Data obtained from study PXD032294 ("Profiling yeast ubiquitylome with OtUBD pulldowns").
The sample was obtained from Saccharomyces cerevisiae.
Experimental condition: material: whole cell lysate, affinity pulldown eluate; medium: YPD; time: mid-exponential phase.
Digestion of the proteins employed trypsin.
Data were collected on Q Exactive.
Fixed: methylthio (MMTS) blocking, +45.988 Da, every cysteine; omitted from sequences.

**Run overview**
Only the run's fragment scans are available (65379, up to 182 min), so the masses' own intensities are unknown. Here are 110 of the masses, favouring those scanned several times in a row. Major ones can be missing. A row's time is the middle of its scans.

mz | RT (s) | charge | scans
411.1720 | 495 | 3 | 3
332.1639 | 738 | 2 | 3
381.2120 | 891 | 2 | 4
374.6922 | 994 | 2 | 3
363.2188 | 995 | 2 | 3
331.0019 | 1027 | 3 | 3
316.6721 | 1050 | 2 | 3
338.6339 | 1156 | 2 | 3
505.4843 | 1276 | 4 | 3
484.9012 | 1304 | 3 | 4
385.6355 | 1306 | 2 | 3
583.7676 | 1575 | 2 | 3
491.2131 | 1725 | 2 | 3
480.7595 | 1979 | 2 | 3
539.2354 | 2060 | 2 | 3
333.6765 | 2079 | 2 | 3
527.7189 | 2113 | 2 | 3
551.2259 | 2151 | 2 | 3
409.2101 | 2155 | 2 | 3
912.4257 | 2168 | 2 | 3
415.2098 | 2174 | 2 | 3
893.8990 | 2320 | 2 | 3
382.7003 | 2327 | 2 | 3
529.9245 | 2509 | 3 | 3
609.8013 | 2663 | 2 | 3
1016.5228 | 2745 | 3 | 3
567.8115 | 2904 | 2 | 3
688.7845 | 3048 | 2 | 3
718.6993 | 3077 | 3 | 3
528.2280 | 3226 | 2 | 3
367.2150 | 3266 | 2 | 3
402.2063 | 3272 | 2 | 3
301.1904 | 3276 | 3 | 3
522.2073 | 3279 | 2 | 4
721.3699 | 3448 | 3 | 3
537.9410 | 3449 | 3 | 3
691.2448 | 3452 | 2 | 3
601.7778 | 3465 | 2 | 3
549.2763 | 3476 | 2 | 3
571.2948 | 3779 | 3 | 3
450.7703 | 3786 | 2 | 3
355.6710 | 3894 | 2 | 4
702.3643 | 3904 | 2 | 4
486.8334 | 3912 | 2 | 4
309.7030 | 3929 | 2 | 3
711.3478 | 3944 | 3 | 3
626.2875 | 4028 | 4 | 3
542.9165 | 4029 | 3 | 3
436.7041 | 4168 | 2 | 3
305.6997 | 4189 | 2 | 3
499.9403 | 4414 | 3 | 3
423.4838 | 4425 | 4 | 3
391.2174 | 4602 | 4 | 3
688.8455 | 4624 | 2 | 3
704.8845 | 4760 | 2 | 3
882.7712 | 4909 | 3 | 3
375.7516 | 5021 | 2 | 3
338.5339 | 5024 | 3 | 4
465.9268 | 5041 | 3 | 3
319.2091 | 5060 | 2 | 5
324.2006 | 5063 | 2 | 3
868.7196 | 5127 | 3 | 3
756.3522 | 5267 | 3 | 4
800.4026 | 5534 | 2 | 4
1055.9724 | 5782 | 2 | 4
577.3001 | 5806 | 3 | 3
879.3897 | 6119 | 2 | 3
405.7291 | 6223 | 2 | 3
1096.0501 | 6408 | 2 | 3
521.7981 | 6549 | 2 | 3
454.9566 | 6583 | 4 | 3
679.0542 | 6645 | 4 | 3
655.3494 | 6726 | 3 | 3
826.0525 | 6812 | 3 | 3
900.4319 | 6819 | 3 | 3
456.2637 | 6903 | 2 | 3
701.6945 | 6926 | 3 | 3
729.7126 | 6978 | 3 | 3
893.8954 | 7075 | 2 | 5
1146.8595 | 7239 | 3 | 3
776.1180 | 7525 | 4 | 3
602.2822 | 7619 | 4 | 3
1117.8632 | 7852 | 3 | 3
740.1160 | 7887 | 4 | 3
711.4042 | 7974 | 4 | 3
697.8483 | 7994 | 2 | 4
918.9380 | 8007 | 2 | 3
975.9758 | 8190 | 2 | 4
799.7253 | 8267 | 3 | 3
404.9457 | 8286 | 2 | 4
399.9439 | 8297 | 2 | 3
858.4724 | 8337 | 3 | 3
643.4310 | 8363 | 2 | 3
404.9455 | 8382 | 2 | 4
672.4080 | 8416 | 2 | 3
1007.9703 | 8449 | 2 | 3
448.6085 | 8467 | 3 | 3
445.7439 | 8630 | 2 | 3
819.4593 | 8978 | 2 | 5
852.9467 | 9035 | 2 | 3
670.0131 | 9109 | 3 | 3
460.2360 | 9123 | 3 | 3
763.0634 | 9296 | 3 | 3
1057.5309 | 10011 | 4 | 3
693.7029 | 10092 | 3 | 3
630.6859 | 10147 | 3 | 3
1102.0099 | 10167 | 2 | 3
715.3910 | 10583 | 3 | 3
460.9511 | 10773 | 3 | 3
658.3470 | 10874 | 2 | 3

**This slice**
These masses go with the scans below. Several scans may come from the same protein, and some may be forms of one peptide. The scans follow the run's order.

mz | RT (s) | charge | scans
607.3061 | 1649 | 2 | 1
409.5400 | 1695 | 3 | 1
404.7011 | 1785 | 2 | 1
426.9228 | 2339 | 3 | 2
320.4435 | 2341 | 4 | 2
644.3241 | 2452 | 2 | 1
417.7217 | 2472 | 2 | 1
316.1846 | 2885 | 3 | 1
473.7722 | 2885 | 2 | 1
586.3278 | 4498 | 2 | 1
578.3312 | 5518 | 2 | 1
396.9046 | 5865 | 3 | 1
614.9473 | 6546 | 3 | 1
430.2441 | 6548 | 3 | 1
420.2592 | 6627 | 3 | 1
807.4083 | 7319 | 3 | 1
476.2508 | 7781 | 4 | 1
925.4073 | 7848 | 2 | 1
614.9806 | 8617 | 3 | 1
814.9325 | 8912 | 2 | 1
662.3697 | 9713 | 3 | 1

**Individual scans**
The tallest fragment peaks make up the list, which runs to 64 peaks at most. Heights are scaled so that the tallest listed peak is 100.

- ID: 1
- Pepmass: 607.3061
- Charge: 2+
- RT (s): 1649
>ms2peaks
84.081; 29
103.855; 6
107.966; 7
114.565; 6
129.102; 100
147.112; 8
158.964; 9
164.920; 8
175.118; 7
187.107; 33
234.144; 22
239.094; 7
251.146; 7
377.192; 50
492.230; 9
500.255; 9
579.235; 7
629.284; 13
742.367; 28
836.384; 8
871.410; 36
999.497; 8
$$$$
Peak annotations: 147.112 -> y1, 234.144 -> y2, 492.230 -> y4, 629.284 -> y5, 742.367 -> y6, 871.410 -> y7, 999.497 -> y8, 500.255 -> y8²⁺, 129.102 -> y1-H2O, 187.107 -> a2, 84.081 -> imm K-NH3
Proposed peptides:
#1 DVKEIHEESK (0.99)
Source protein: Long-chain-fatty-acid--CoA ligase 1 (FAA1, P30624)

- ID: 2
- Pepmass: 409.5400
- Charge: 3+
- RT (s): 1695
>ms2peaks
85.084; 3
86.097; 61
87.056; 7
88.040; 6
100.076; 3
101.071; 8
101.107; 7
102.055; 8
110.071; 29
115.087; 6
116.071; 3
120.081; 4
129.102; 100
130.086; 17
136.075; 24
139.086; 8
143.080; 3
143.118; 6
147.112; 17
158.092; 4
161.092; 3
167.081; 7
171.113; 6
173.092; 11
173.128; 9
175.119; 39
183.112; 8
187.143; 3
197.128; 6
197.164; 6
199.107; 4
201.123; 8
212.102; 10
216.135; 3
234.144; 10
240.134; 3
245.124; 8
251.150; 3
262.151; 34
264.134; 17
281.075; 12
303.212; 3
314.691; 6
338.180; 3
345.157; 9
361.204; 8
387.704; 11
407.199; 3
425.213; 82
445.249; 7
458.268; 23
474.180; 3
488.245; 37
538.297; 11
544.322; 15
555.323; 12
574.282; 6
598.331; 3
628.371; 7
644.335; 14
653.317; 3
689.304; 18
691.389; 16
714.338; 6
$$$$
Peak annotations: 175.119 -> y1, 262.151 -> y2, 425.213 -> y3, 538.297 -> y4, 653.317 -> y5, 216.135 -> b2, 574.282 -> b5, 689.304 -> b6, 345.157 -> b6²⁺, 158.092 -> y1-NH3, 245.124 -> y2-NH3, 407.199 -> y3-H2O, 199.107 -> b2-NH3, 474.180 -> internal KDDD, 86.097 -> imm L/I, 88.040 -> imm D, 101.107 -> imm K, 136.075 -> imm Y
Proposed peptides:
#1 SKKDDDIYSR (0.98)
Source protein: General negative regulator of transcription subunit 5 (NOT5, Q12514)

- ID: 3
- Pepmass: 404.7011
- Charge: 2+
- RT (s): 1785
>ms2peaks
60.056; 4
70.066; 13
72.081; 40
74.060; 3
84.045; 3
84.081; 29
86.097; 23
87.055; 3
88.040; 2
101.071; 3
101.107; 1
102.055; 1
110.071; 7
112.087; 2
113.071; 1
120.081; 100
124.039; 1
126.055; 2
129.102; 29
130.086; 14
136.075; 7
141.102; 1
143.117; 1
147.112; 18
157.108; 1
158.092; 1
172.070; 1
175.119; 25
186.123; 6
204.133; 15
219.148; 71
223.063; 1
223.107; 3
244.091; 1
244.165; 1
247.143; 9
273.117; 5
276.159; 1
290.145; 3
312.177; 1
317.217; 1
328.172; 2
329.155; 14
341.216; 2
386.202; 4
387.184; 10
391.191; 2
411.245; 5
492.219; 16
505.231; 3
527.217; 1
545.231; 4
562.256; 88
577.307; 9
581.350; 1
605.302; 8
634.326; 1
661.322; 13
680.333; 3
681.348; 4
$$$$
Peak annotations: 175.119 -> y1, 290.145 -> y2, 391.191 -> y3, 505.231 -> y4, 562.256 -> y5, 661.322 -> y6, 247.143 -> b2, 157.108 -> y1-H2O, 158.092 -> y1-NH3, 273.117 -> y2-NH3, 545.231 -> y5-NH3, 219.148 -> a2, 172.070 -> internal GN, 72.081 -> imm V, 74.060 -> imm T, 87.055 -> imm N, 88.040 -> imm D, 112.087 -> imm R-NH3, 120.081 -> imm F
Proposed peptides:
#1 FVGNTDR (0.99)
Source protein: Long-chain-fatty-acid--CoA ligase 1 (FAA1, P30624)

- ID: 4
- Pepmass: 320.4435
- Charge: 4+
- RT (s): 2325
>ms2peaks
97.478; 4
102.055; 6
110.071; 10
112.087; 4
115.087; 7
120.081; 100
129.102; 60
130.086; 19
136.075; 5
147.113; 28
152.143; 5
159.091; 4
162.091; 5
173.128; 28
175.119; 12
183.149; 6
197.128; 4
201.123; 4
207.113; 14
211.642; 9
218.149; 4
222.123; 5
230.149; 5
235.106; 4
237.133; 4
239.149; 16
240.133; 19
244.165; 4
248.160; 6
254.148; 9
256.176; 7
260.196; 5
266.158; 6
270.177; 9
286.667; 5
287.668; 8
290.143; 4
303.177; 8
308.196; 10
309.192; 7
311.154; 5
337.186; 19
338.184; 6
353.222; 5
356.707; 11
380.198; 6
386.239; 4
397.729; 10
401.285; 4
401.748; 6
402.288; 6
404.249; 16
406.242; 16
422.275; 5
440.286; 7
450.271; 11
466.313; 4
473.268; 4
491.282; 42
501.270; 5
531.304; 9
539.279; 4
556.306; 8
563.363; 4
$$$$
Peak annotations: 147.113 -> y1, 248.160 -> y2, 556.306 -> y5, 356.707 -> y6²⁺, 406.242 -> y7²⁺, 129.102 -> y1-H2O, 130.086 -> y1-NH3, 539.279 -> y5-NH3, 397.729 -> y7-NH3²⁺, 240.133 -> b2-H2O, 337.186 -> b3-H2O, 450.271 -> b4-H2O, 353.222 -> b6-H2O²⁺, 401.748 -> b7-H2O²⁺, 102.055 -> a1, 230.149 -> a2, 466.313 -> internal PLVR, 563.363 -> internal PLVRP, 112.087 -> imm R-NH3
Proposed peptides:
#1 EKPLVRPPNTK (0.99)
Source protein: Long-chain-fatty-acid--CoA ligase 1 (FAA1, P30624)

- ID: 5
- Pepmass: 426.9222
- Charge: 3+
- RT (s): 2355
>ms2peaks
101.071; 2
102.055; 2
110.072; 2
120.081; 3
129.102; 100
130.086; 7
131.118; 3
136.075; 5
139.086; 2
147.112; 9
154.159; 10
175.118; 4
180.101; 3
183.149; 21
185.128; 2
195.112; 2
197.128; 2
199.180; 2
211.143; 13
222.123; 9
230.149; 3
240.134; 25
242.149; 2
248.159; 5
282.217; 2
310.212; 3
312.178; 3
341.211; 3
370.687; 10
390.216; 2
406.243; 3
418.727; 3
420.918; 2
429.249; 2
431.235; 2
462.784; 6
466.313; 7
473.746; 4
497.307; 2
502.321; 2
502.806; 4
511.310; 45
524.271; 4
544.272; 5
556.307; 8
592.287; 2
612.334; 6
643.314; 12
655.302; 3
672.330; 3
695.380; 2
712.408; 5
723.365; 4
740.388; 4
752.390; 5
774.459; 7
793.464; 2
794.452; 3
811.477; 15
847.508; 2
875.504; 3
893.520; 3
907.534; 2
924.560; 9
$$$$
Same neutral mass as scan 4, in a different charge state. The peaks in common include that scan's y1, y2, y5 and y7²⁺.
Peak annotations: 147.112 -> y1, 248.159 -> y2, 556.307 -> y5, 712.408 -> y6, 811.477 -> y7, 406.243 -> y7²⁺, 924.560 -> y8, 462.784 -> y8²⁺, 511.310 -> y9²⁺, 341.211 -> y9³⁺, 129.102 -> y1-H2O, 130.086 -> y1-NH3, 695.380 -> y6-NH3, 793.464 -> y7-H2O, 794.452 -> y7-NH3, 907.534 -> y8-NH3, 240.134 -> b2-H2O, 102.055 -> a1, 230.149 -> a2, 420.918 -> precursor-H2O³⁺, 310.212 -> internal PLV, 466.313 -> internal PLVR
Proposed peptides:
#1 EKPLVRPPNTK (0.99)
Source protein: Long-chain-fatty-acid--CoA ligase 1 (FAA1, P30624)

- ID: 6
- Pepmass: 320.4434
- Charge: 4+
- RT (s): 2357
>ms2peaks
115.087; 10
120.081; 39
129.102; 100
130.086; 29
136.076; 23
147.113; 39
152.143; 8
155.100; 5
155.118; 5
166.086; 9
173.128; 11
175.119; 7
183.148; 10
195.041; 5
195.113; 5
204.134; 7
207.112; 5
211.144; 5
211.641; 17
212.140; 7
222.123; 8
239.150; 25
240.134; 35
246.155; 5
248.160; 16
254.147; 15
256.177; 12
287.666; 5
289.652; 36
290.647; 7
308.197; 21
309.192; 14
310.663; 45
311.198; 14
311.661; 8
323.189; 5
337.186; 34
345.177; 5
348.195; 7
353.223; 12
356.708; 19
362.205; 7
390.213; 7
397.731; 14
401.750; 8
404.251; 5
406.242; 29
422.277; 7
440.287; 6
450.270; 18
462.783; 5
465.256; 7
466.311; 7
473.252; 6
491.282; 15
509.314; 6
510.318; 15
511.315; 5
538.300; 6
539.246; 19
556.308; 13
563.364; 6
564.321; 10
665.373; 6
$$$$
The same neutral mass as scan 5, in a different charge state and at about the same time. Shared peaks include scan 5's y1, y2, y5, y7²⁺, y8²⁺ and y9²⁺.
Peak annotations: 147.113 -> y1, 248.160 -> y2, 362.205 -> y3, 556.308 -> y5, 356.708 -> y6²⁺, 406.242 -> y7²⁺, 462.783 -> y8²⁺, 511.315 -> y9²⁺, 129.102 -> y1-H2O, 130.086 -> y1-NH3, 345.177 -> y3-NH3, 538.300 -> y5-H2O, 348.195 -> y6-NH3²⁺, 397.731 -> y7-NH3²⁺, 240.134 -> b2-H2O, 337.186 -> b3-H2O, 450.270 -> b4-H2O, 353.223 -> b6-H2O²⁺, 401.750 -> b7-H2O²⁺, 465.256 -> internal RPPN, 466.311 -> internal PLVR, 563.364 -> internal PLVRP
Proposed peptides:
#1 EKPLVRPPNTK (0.99)
Source protein: Long-chain-fatty-acid--CoA ligase 1 (FAA1, P30624)

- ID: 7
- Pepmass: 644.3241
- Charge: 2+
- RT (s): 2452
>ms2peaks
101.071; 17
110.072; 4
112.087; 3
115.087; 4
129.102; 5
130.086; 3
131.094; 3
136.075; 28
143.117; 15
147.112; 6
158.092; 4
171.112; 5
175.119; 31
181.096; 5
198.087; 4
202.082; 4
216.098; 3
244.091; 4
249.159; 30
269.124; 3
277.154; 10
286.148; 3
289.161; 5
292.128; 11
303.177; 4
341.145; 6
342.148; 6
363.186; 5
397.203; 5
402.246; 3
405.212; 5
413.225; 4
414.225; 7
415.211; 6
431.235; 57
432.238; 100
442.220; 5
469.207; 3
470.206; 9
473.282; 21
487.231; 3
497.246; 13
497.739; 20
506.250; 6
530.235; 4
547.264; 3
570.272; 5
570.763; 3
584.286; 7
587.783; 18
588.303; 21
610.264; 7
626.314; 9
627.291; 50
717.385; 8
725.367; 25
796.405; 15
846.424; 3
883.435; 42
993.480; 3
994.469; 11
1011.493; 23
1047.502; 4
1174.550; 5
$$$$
Peak annotations: 175.119 -> y1, 289.161 -> y2, 402.246 -> y3, 473.282 -> y4, 588.303 -> y5, 725.367 -> y6, 363.186 -> y6²⁺, 796.405 -> y7, 883.435 -> y8, 442.220 -> y8²⁺, 1011.493 -> y9, 506.250 -> y9²⁺, 1174.550 -> y10, 587.783 -> y10²⁺, 277.154 -> b2, 405.212 -> b3, 158.092 -> y1-NH3, 993.480 -> y9-H2O, 994.469 -> y9-NH3, 497.246 -> y9-H2O²⁺, 497.739 -> y9-NH3²⁺, 249.159 -> a2, 198.087 -> internal QS-H2O, 216.098 -> internal QS, 292.128 -> internal YQ, 101.071 -> imm Q, 110.072 -> imm H, 112.087 -> imm R-NH3, 136.075 -> imm Y
Proposed peptides:
#1 IYQSAHDAINR (0.99)
Source protein: Long-chain-fatty-acid--CoA ligase 1 (FAA1, P30624)

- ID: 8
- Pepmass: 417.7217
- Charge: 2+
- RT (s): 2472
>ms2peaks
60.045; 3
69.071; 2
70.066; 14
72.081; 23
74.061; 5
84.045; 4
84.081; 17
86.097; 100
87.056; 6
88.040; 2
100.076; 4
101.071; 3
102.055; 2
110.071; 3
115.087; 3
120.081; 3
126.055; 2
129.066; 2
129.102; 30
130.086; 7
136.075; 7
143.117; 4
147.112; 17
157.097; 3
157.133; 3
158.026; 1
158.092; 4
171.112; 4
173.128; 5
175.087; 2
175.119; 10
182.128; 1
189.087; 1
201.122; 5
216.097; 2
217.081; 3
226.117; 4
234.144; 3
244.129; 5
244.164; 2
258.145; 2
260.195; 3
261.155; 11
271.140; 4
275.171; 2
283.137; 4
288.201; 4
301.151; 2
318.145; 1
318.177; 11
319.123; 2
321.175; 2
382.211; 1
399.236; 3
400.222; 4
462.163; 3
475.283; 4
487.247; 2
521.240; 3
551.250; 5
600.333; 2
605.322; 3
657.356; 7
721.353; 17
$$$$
Peak annotations: 147.112 -> y1, 275.171 -> y2, 551.250 -> y4, 721.353 -> y6, 171.112 -> b2, 129.102 -> y1-H2O, 130.086 -> y1-NH3, 258.145 -> y2-NH3, 487.247 -> y4-CH4SO, 600.333 -> y5-CH4SO, 657.356 -> y6-CH4SO, 143.117 -> a2, 318.145 -> internal GIM(ox), 84.045 -> imm E-H2O, 84.081 -> imm K-NH3, 86.097 -> imm L/I, 101.071 -> imm Q, 102.055 -> imm E
Proposed peptides:
#1 LGIM(ox)EQK (0.98)
Source protein: Long-chain-fatty-acid--CoA ligase 1 (FAA1, P30624)

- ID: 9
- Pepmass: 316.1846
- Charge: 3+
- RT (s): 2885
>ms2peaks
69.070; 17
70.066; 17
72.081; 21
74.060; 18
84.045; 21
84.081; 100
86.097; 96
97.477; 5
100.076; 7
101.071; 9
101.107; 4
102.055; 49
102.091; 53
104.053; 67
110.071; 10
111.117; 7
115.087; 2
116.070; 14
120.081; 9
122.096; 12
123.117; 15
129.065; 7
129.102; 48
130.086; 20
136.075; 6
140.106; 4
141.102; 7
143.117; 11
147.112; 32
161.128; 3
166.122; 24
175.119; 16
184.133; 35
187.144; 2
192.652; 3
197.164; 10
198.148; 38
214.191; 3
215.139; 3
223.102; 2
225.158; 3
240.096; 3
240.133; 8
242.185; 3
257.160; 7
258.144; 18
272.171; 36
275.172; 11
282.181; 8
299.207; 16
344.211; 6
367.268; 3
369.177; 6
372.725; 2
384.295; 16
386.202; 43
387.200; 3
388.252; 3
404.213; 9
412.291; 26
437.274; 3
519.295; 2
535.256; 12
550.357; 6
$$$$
Peak annotations: 147.112 -> y1, 74.060 -> y1²⁺, 275.172 -> y2, 404.213 -> y3, 535.256 -> y4, 242.185 -> b2, 299.207 -> b3, 412.291 -> b4, 272.171 -> b5²⁺, 129.102 -> y1-H2O, 130.086 -> y1-NH3, 257.160 -> y2-H2O, 258.144 -> y2-NH3, 386.202 -> y3-H2O, 225.158 -> b2-NH3, 282.181 -> b3-NH3, 141.102 -> b3-H2O²⁺, 101.107 -> a1, 214.191 -> a2, 384.295 -> a4, 84.045 -> imm E-H2O, 84.081 -> imm K-NH3, 86.097 -> imm L/I, 101.071 -> imm Q, 102.055 -> imm E, 104.053 -> imm M
Proposed peptides:
#1 KLGIMEQK (0.99)
Source protein: Long-chain-fatty-acid--CoA ligase 1 (FAA1, P30624)

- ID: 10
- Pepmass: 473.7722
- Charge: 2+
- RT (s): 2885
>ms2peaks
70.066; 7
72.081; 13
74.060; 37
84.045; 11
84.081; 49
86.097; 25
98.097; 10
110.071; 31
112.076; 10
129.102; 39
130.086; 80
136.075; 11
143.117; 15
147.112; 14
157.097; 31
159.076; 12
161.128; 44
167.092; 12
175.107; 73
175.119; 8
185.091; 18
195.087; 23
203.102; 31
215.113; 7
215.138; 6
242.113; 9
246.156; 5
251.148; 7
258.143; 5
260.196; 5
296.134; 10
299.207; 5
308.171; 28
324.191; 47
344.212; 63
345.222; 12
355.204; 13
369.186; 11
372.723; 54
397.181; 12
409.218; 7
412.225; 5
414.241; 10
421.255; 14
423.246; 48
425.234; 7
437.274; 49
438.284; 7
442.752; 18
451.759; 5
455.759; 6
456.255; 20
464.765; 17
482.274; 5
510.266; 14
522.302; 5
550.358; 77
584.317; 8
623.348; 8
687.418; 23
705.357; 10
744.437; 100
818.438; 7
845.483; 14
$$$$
Peak annotations: 147.112 -> y1, 705.357 -> y6, 818.438 -> y7, 299.207 -> b3, 129.102 -> y1-H2O, 130.086 -> y1-NH3, 258.143 -> y2-NH3, 464.765 -> precursor-H2O²⁺, 84.045 -> imm E-H2O, 84.081 -> imm K-NH3, 86.097 -> imm L/I
Proposed peptides:
#1 KLGIMEQK (0.90)
Source protein: Long-chain-fatty-acid--CoA ligase 1 (FAA1, P30624)

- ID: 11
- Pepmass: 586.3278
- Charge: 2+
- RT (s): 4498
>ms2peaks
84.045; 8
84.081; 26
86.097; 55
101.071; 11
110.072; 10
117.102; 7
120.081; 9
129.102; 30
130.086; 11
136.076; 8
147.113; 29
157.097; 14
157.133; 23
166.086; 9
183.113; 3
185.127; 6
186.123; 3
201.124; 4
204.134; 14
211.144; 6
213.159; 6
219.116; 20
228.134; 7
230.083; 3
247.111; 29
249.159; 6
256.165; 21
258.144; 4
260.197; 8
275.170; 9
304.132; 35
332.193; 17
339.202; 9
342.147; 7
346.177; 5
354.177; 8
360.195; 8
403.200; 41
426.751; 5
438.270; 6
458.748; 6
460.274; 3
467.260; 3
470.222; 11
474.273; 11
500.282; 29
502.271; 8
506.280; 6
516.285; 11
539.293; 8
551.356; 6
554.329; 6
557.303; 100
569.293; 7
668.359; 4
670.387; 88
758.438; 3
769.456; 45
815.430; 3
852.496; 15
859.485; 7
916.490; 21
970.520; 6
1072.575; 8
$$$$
Peak annotations: 147.113 -> y1, 204.134 -> y2, 275.170 -> y3, 332.193 -> y4, 500.282 -> y6, 557.303 -> y7, 670.387 -> y8, 769.456 -> y9, 916.490 -> y10, 458.748 -> y10²⁺, 1072.575 -> y12, 157.097 -> b2, 256.165 -> b3, 403.200 -> b4, 502.271 -> b5, 130.086 -> y1-NH3, 186.123 -> y2-H2O, 258.144 -> y3-NH3, 852.496 -> y10-CH4SO, 426.751 -> y10-CH4SO²⁺, 339.202 -> b4-CH4SO, 438.270 -> b5-CH4SO, 551.356 -> b6-CH4SO, 129.102 -> a2, 474.273 -> a5, 554.329 -> precursor-CH4SO²⁺, 213.159 -> internal VL, 219.116 -> internal VM(ox)-CO, 247.111 -> internal VM(ox), 304.132 -> internal GVM(ox), 346.177 -> internal VM(ox)V, 354.177 -> internal PAGAG, 360.195 -> internal M(ox)VL, 84.081 -> imm K-NH3, 86.097 -> imm L/I
Proposed peptides:
#1 VGVM(ox)VLGPAGAGK (0.99)
Source protein: GPN-loop GTPase 3 (GPN3, Q06543)

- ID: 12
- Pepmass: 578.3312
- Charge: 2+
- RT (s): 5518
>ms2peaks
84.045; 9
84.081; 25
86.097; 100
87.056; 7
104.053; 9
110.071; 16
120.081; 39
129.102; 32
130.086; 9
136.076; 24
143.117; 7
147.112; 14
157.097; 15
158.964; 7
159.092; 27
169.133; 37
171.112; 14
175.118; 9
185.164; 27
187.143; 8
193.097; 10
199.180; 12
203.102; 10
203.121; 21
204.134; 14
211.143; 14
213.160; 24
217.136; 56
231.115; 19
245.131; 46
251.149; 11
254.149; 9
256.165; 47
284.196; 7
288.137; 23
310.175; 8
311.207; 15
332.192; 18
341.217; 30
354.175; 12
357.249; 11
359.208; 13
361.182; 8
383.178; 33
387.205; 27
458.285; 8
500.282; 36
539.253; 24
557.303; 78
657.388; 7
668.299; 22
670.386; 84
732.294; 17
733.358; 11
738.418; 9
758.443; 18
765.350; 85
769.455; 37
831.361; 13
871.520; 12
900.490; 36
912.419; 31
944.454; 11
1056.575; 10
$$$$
Against scan 11, this peptide measures about 15.99 Da lighter. Recurring here: that scan's b3, y1, y2, y4, y6, y7, y8 and y9. Shifted by that mass: scan 11's b4 to 387.205, y10 to 900.490, y12 to 1056.575.
Peak annotations: 147.112 -> y1, 204.134 -> y2, 332.192 -> y4, 500.282 -> y6, 557.303 -> y7, 670.386 -> y8, 769.455 -> y9, 900.490 -> y10, 1056.575 -> y12, 157.097 -> b2, 256.165 -> b3, 387.205 -> b4, 130.086 -> y1-NH3, 129.102 -> a2, 359.208 -> a4, 288.137 -> internal GVM, 354.175 -> internal PAGAG, 84.081 -> imm K-NH3, 86.097 -> imm L/I, 104.053 -> imm M
Proposed peptides:
#1 VGVMVLGPAGAGK (0.99)
Source protein: GPN-loop GTPase 3 (GPN3, Q06543)

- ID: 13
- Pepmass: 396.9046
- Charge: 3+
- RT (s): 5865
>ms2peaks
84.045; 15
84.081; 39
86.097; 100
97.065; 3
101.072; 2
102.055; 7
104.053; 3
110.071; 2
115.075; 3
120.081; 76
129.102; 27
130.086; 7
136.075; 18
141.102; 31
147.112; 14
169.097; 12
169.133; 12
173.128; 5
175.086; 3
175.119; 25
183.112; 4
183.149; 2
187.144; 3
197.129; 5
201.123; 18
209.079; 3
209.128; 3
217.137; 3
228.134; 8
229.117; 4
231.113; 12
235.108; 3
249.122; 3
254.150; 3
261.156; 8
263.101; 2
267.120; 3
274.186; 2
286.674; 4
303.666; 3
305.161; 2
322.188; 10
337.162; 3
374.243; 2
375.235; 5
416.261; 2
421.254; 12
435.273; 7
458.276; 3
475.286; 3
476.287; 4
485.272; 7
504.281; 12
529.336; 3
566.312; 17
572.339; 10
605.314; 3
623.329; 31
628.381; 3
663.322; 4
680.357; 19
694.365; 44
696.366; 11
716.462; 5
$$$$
Peak annotations: 147.112 -> y1, 261.156 -> y2, 374.243 -> y3, 475.286 -> y4, 572.339 -> y5, 286.674 -> y5²⁺, 504.281 -> b4, 129.102 -> y1-H2O, 130.086 -> y1-NH3, 476.287 -> a4, 84.045 -> imm E-H2O, 84.081 -> imm K-NH3, 86.097 -> imm L/I, 102.055 -> imm E, 120.081 -> imm F
Proposed peptides:
#1 KVEFLPTLNK (0.99)
Source protein: Lysine--tRNA ligase, mitochondrial (MSK1, P32048)

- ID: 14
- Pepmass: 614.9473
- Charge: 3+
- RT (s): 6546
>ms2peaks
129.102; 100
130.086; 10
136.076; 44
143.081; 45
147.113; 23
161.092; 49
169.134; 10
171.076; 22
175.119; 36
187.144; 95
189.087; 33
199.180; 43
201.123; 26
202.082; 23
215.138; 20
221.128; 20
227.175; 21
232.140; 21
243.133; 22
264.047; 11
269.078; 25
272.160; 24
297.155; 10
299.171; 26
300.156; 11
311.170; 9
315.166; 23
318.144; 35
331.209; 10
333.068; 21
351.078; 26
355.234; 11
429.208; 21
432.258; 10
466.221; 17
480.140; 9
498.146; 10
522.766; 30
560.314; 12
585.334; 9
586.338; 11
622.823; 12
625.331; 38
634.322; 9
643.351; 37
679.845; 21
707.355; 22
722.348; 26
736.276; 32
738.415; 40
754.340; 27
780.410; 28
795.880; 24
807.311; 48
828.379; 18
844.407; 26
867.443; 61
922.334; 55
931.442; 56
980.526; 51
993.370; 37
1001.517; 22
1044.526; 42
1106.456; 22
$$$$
Peak annotations: 175.119 -> y1, 232.140 -> y2, 331.209 -> y3, 432.258 -> y4, 560.314 -> y5, 707.355 -> y6, 844.407 -> y7, 931.442 -> y8, 466.221 -> y8²⁺, 1044.526 -> y9, 522.766 -> y9²⁺, 622.823 -> y11²⁺, 679.845 -> y12²⁺, 754.340 -> y13²⁺, 189.087 -> b2, 643.351 -> y6-CH4SO, 780.410 -> y7-CH4SO, 867.443 -> y8-CH4SO, 980.526 -> y9-CH4SO, 722.348 -> y13-CH4SO²⁺, 171.076 -> b2-H2O, 318.144 -> b3-H2O, 161.092 -> a2, 297.155 -> internal NSI-H2O, 315.166 -> internal NSI, 333.068 -> internal CNS-H2O, 351.078 -> internal CNS, 498.146 -> internal FCNS
Proposed peptides:
#1 STFCNSIISHM(ox)QTVGR (0.99)
Source protein: GPN-loop GTPase 3 (GPN3, Q06543)

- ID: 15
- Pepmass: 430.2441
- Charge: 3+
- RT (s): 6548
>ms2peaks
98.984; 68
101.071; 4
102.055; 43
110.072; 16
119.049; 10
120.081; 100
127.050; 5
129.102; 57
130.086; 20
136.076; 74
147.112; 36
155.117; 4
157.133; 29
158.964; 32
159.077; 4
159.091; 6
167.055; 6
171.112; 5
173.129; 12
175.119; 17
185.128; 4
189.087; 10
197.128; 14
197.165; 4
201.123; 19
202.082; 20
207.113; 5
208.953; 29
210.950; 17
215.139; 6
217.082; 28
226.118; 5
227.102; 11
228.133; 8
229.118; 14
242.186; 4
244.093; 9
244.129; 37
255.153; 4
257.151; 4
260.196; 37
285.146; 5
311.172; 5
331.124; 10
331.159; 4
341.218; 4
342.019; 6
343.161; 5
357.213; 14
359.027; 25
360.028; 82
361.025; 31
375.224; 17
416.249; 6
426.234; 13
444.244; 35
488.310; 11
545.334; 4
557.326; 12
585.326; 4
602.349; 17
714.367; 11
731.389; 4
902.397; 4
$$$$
Peak annotations: -
Proposed peptides: not identified

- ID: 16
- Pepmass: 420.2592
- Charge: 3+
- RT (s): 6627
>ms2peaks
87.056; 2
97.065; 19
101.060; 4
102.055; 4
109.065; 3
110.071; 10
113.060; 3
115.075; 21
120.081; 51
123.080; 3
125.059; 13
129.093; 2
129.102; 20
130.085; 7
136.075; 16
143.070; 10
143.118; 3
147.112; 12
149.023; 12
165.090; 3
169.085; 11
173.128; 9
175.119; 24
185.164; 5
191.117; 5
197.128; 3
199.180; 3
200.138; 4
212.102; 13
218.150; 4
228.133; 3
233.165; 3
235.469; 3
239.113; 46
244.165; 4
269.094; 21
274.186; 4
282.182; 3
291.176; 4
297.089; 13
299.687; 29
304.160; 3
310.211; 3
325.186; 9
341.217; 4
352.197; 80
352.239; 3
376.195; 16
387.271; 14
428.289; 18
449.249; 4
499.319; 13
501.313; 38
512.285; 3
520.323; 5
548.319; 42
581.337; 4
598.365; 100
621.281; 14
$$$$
Peak annotations: 175.119 -> y1, 274.186 -> y2, 387.271 -> y3, 501.313 -> y4, 598.365 -> y5, 299.687 -> y5²⁺, 239.113 -> b2, 352.197 -> b3, 449.249 -> b4, 548.319 -> b5, 581.337 -> y5-NH3, 291.176 -> y5-NH3²⁺, 520.323 -> a5, 197.128 -> internal PV, 200.138 -> internal NI-CO, 212.102 -> internal PN, 228.133 -> internal NI, 310.211 -> internal IPV, 325.186 -> internal LPN, 87.056 -> imm N, 110.071 -> imm H
Proposed peptides:
#1 THIPVLPNIVR (0.99)
Source protein: GPN-loop GTPase 3 (GPN3, Q06543)

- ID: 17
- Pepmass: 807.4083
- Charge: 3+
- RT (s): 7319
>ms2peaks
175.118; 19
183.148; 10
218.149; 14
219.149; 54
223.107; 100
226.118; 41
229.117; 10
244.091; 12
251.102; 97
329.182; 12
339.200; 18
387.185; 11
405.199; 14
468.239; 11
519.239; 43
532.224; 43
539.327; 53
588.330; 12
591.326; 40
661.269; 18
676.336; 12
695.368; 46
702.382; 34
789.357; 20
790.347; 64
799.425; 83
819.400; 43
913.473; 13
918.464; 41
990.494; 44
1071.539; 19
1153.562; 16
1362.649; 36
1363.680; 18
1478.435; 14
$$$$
Peak annotations: 218.149 -> y2, 588.330 -> y5, 799.425 -> y7, 913.473 -> y8, 1071.539 -> y10, 1362.649 -> y12, 251.102 -> b2, 702.382 -> b6, 329.182 -> y3-H2O, 223.107 -> a2, 339.200 -> internal IPQ, 695.368 -> internal PQIEQV
Proposed peptides:
#1 SYIPQIEQVYQGTNPNIQEAK (0.90)
Source protein: Helicase SEN1 (SEN1, Q00416)

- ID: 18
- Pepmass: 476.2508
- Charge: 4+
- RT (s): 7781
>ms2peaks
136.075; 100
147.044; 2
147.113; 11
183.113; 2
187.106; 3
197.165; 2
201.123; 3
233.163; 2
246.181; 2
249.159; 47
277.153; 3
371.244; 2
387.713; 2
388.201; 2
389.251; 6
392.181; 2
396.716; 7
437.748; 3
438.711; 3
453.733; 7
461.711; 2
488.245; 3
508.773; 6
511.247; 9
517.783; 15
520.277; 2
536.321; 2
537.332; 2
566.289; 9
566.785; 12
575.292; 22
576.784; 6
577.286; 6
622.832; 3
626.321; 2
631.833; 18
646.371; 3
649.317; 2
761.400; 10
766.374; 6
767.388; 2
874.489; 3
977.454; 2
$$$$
Peak annotations: 147.113 -> y1, 646.371 -> y5, 761.400 -> y6, 874.489 -> y7, 437.748 -> y7²⁺, 626.321 -> y10²⁺, 389.251 -> b3, 536.321 -> b4, 766.374 -> b6, 371.244 -> b3-H2O, 249.159 -> internal YL-CO, 277.153 -> internal YL, 392.181 -> internal YLD, 520.277 -> internal YLDK, 136.075 -> imm Y
Proposed peptides:
#1 KFLFDDVYLDKEIEK (0.99)
Source protein: Nucleoporin NUP145 (NUP145, P49687)

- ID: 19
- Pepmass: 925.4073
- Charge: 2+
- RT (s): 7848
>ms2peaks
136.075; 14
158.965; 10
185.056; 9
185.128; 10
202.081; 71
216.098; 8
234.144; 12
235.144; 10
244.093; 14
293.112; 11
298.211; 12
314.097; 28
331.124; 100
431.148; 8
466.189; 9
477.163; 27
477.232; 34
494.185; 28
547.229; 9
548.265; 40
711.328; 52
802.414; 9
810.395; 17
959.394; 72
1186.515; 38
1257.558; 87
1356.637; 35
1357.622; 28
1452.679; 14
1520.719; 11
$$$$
Peak annotations: 234.144 -> y2, 477.232 -> y4, 548.265 -> y5, 711.328 -> y6, 810.395 -> y7, 959.394 -> y8, 1186.515 -> y10, 1257.558 -> y11, 1356.637 -> y12, 202.081 -> b2, 331.124 -> b3, 494.185 -> b4, 185.056 -> b2-NH3, 314.097 -> b3-NH3, 477.163 -> b4-NH3, 466.189 -> a4, 216.098 -> internal QS, 244.093 -> internal NE, 293.112 -> internal EY, 136.075 -> imm Y
Proposed peptides:
#1 SNEYVANICVYADQSK (0.99)
Source protein: Long-chain-fatty-acid--CoA ligase 1 (FAA1, P30624)

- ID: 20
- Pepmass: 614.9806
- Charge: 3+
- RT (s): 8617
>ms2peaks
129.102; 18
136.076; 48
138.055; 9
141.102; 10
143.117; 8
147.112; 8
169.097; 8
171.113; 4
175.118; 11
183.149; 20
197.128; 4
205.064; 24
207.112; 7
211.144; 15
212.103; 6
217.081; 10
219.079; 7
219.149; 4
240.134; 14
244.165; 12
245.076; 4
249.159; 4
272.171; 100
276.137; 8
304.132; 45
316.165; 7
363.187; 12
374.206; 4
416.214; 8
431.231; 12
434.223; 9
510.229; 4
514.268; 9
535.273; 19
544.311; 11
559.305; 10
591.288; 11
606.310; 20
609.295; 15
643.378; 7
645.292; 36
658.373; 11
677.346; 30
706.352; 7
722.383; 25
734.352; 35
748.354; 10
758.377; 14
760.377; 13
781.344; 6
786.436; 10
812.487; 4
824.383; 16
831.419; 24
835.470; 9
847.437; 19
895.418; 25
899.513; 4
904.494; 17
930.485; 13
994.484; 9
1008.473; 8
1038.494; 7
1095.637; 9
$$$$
Peak annotations: 175.118 -> y1, 272.171 -> y2, 645.292 -> y6, 758.377 -> y7, 1008.473 -> y9, 212.103 -> b4²⁺, 510.229 -> b5, 609.295 -> b6, 722.383 -> b7, 835.470 -> b8, 591.288 -> b6-H2O, 904.494 -> b9-H2O, 136.076 -> imm Y
Proposed peptides:
#1 N(deam)GHLSVLISYLGSNDPR (0.95)
Source protein: Nucleoporin NUP145 (NUP145, P49687)

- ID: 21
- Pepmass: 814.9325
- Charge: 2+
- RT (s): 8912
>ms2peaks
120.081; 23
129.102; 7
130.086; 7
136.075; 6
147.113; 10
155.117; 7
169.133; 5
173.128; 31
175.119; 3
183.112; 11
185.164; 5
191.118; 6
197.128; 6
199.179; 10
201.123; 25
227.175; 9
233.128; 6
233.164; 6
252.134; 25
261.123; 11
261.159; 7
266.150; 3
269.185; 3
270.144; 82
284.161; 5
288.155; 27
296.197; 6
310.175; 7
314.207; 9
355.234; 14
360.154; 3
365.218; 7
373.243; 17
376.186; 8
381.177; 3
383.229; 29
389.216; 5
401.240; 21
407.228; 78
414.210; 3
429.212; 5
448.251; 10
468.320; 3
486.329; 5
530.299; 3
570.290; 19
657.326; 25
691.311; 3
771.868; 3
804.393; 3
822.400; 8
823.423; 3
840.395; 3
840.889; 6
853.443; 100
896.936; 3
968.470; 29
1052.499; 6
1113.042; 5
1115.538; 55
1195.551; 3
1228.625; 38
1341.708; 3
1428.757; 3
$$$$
Peak annotations: 147.113 -> y1, 310.175 -> y2, 407.228 -> y3, 570.290 -> y4, 657.326 -> y5, 853.443 -> y7, 968.470 -> y8, 1115.538 -> y9, 1228.625 -> y10, 1341.708 -> y11, 201.123 -> b2, 288.155 -> b3, 401.240 -> b4, 129.102 -> y1-H2O, 130.086 -> y1-NH3, 389.216 -> y3-H2O, 183.112 -> b2-H2O, 270.144 -> b3-H2O, 383.229 -> b4-H2O, 173.128 -> a2, 373.243 -> a4, 169.133 -> internal PV-CO, 197.128 -> internal PV, 199.179 -> internal IL-CO, 227.175 -> internal IL, 233.128 -> internal YP-CO, 233.164 -> internal LF-CO, 261.123 -> internal YP, 261.159 -> internal LF, 266.150 -> internal PVS-H2O, 284.161 -> internal PVS, 296.197 -> internal SIL-H2O, 314.207 -> internal SIL, 360.154 -> internal FDP, 376.186 -> internal LFD, 120.081 -> imm F, 136.075 -> imm Y
Proposed peptides:
#1 LSSILFDPVSYPYK (0.99)
Source protein: Nucleoporin NUP145 (NUP145, P49687)

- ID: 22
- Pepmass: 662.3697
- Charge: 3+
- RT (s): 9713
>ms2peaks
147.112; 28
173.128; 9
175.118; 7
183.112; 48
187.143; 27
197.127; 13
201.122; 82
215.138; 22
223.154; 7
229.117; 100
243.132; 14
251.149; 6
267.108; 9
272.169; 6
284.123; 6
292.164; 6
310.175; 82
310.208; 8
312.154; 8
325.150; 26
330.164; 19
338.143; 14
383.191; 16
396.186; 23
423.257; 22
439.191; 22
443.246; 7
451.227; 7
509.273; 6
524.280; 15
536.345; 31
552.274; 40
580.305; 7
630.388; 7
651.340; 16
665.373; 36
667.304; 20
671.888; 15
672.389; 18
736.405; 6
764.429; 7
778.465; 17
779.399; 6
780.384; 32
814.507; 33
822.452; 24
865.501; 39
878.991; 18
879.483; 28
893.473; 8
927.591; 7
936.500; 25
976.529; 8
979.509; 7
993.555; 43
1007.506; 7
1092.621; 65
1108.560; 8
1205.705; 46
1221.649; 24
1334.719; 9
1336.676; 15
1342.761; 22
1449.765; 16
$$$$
Peak annotations: 147.112 -> y1, 310.175 -> y2, 423.257 -> y3, 536.345 -> y4, 665.373 -> y5, 778.465 -> y6, 865.501 -> y7, 993.555 -> y8, 1092.621 -> y9, 1205.705 -> y10, 1342.761 -> y11, 671.888 -> y11²⁺, 736.405 -> y12²⁺, 822.452 -> y14²⁺, 878.991 -> y15²⁺, 936.500 -> y16²⁺, 229.117 -> b2, 443.246 -> b4, 780.384 -> b7, 893.473 -> b8, 1449.765 -> b13, 292.164 -> y2-H2O, 976.529 -> y8-NH3, 201.122 -> a2, 187.143 -> internal IT-CO, 197.127 -> internal IT-H2O, 215.138 -> internal IT, 223.154 -> internal HL-CO, 243.132 -> internal IE, 251.149 -> internal HL, 267.108 -> internal EH, 312.154 -> internal DIT-H2O, 330.164 -> internal DIT, 338.143 -> internal AEH, 439.191 -> internal TAEH, 451.227 -> internal AEHL, 672.389 -> y11²⁺ isotope
Proposed peptides:
#1 IDITAEHLVQSIELLYK (0.99)
Source protein: tRNA:m(4)X modification enzyme TRM13 (TRM13, Q12383)

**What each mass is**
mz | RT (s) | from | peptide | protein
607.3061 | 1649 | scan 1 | DVKEIHEESK | FAA1
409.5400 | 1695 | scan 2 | SKKDDDIYSR | NOT5
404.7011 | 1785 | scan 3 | FVGNTDR | FAA1
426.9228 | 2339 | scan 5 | EKPLVRPPNTK | FAA1
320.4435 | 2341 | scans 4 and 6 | EKPLVRPPNTK | FAA1
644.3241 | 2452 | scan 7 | IYQSAHDAINR | FAA1
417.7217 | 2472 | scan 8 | LGIM(ox)EQK | FAA1
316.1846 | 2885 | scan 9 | KLGIMEQK | FAA1
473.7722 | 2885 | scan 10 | KLGIMEQK | FAA1
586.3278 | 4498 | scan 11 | VGVM(ox)VLGPAGAGK | GPN3
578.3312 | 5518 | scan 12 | VGVMVLGPAGAGK | GPN3
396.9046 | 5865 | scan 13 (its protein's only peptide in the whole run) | KVEFLPTLNK | MSK1 (rests on one peptide)
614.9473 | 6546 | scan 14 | STFCNSIISHM(ox)QTVGR | GPN3
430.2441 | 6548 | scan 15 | no label | -
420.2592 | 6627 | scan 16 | THIPVLPNIVR | GPN3
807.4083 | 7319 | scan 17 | SYIPQIEQVYQGTNPNIQEAK | SEN1
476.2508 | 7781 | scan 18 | KFLFDDVYLDKEIEK | NUP145
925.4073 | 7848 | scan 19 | SNEYVANICVYADQSK | FAA1
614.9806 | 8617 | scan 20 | N(deam)GHLSVLISYLGSNDPR | NUP145
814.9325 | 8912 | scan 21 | LSSILFDPVSYPYK | NUP145
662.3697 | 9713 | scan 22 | IDITAEHLVQSIELLYK | TRM13

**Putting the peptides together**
- Scans 1, 3, 4, 5, 6, 7, 8, 9, 10 and 19: 7 peptides of Long-chain-fatty-acid--CoA ligase 1 (FAA1, P30624). These scans cover residues 28-38, 63-72, 217-227, 301-307, 577-592 and 612-619 of its 700 residues.
- Scans 11, 12, 14 and 16: 3 peptides of GPN-loop GTPase 3 (GPN3, Q06543). These scans cover residues 4-32 and 113-123 of its 272 residues.
- Scans 18, 20 and 21: 3 peptides of Nucleoporin NUP145 (NUP145, P49687). These scans cover residues 788-802, 842-855 and 921-937 of its 1317 residues.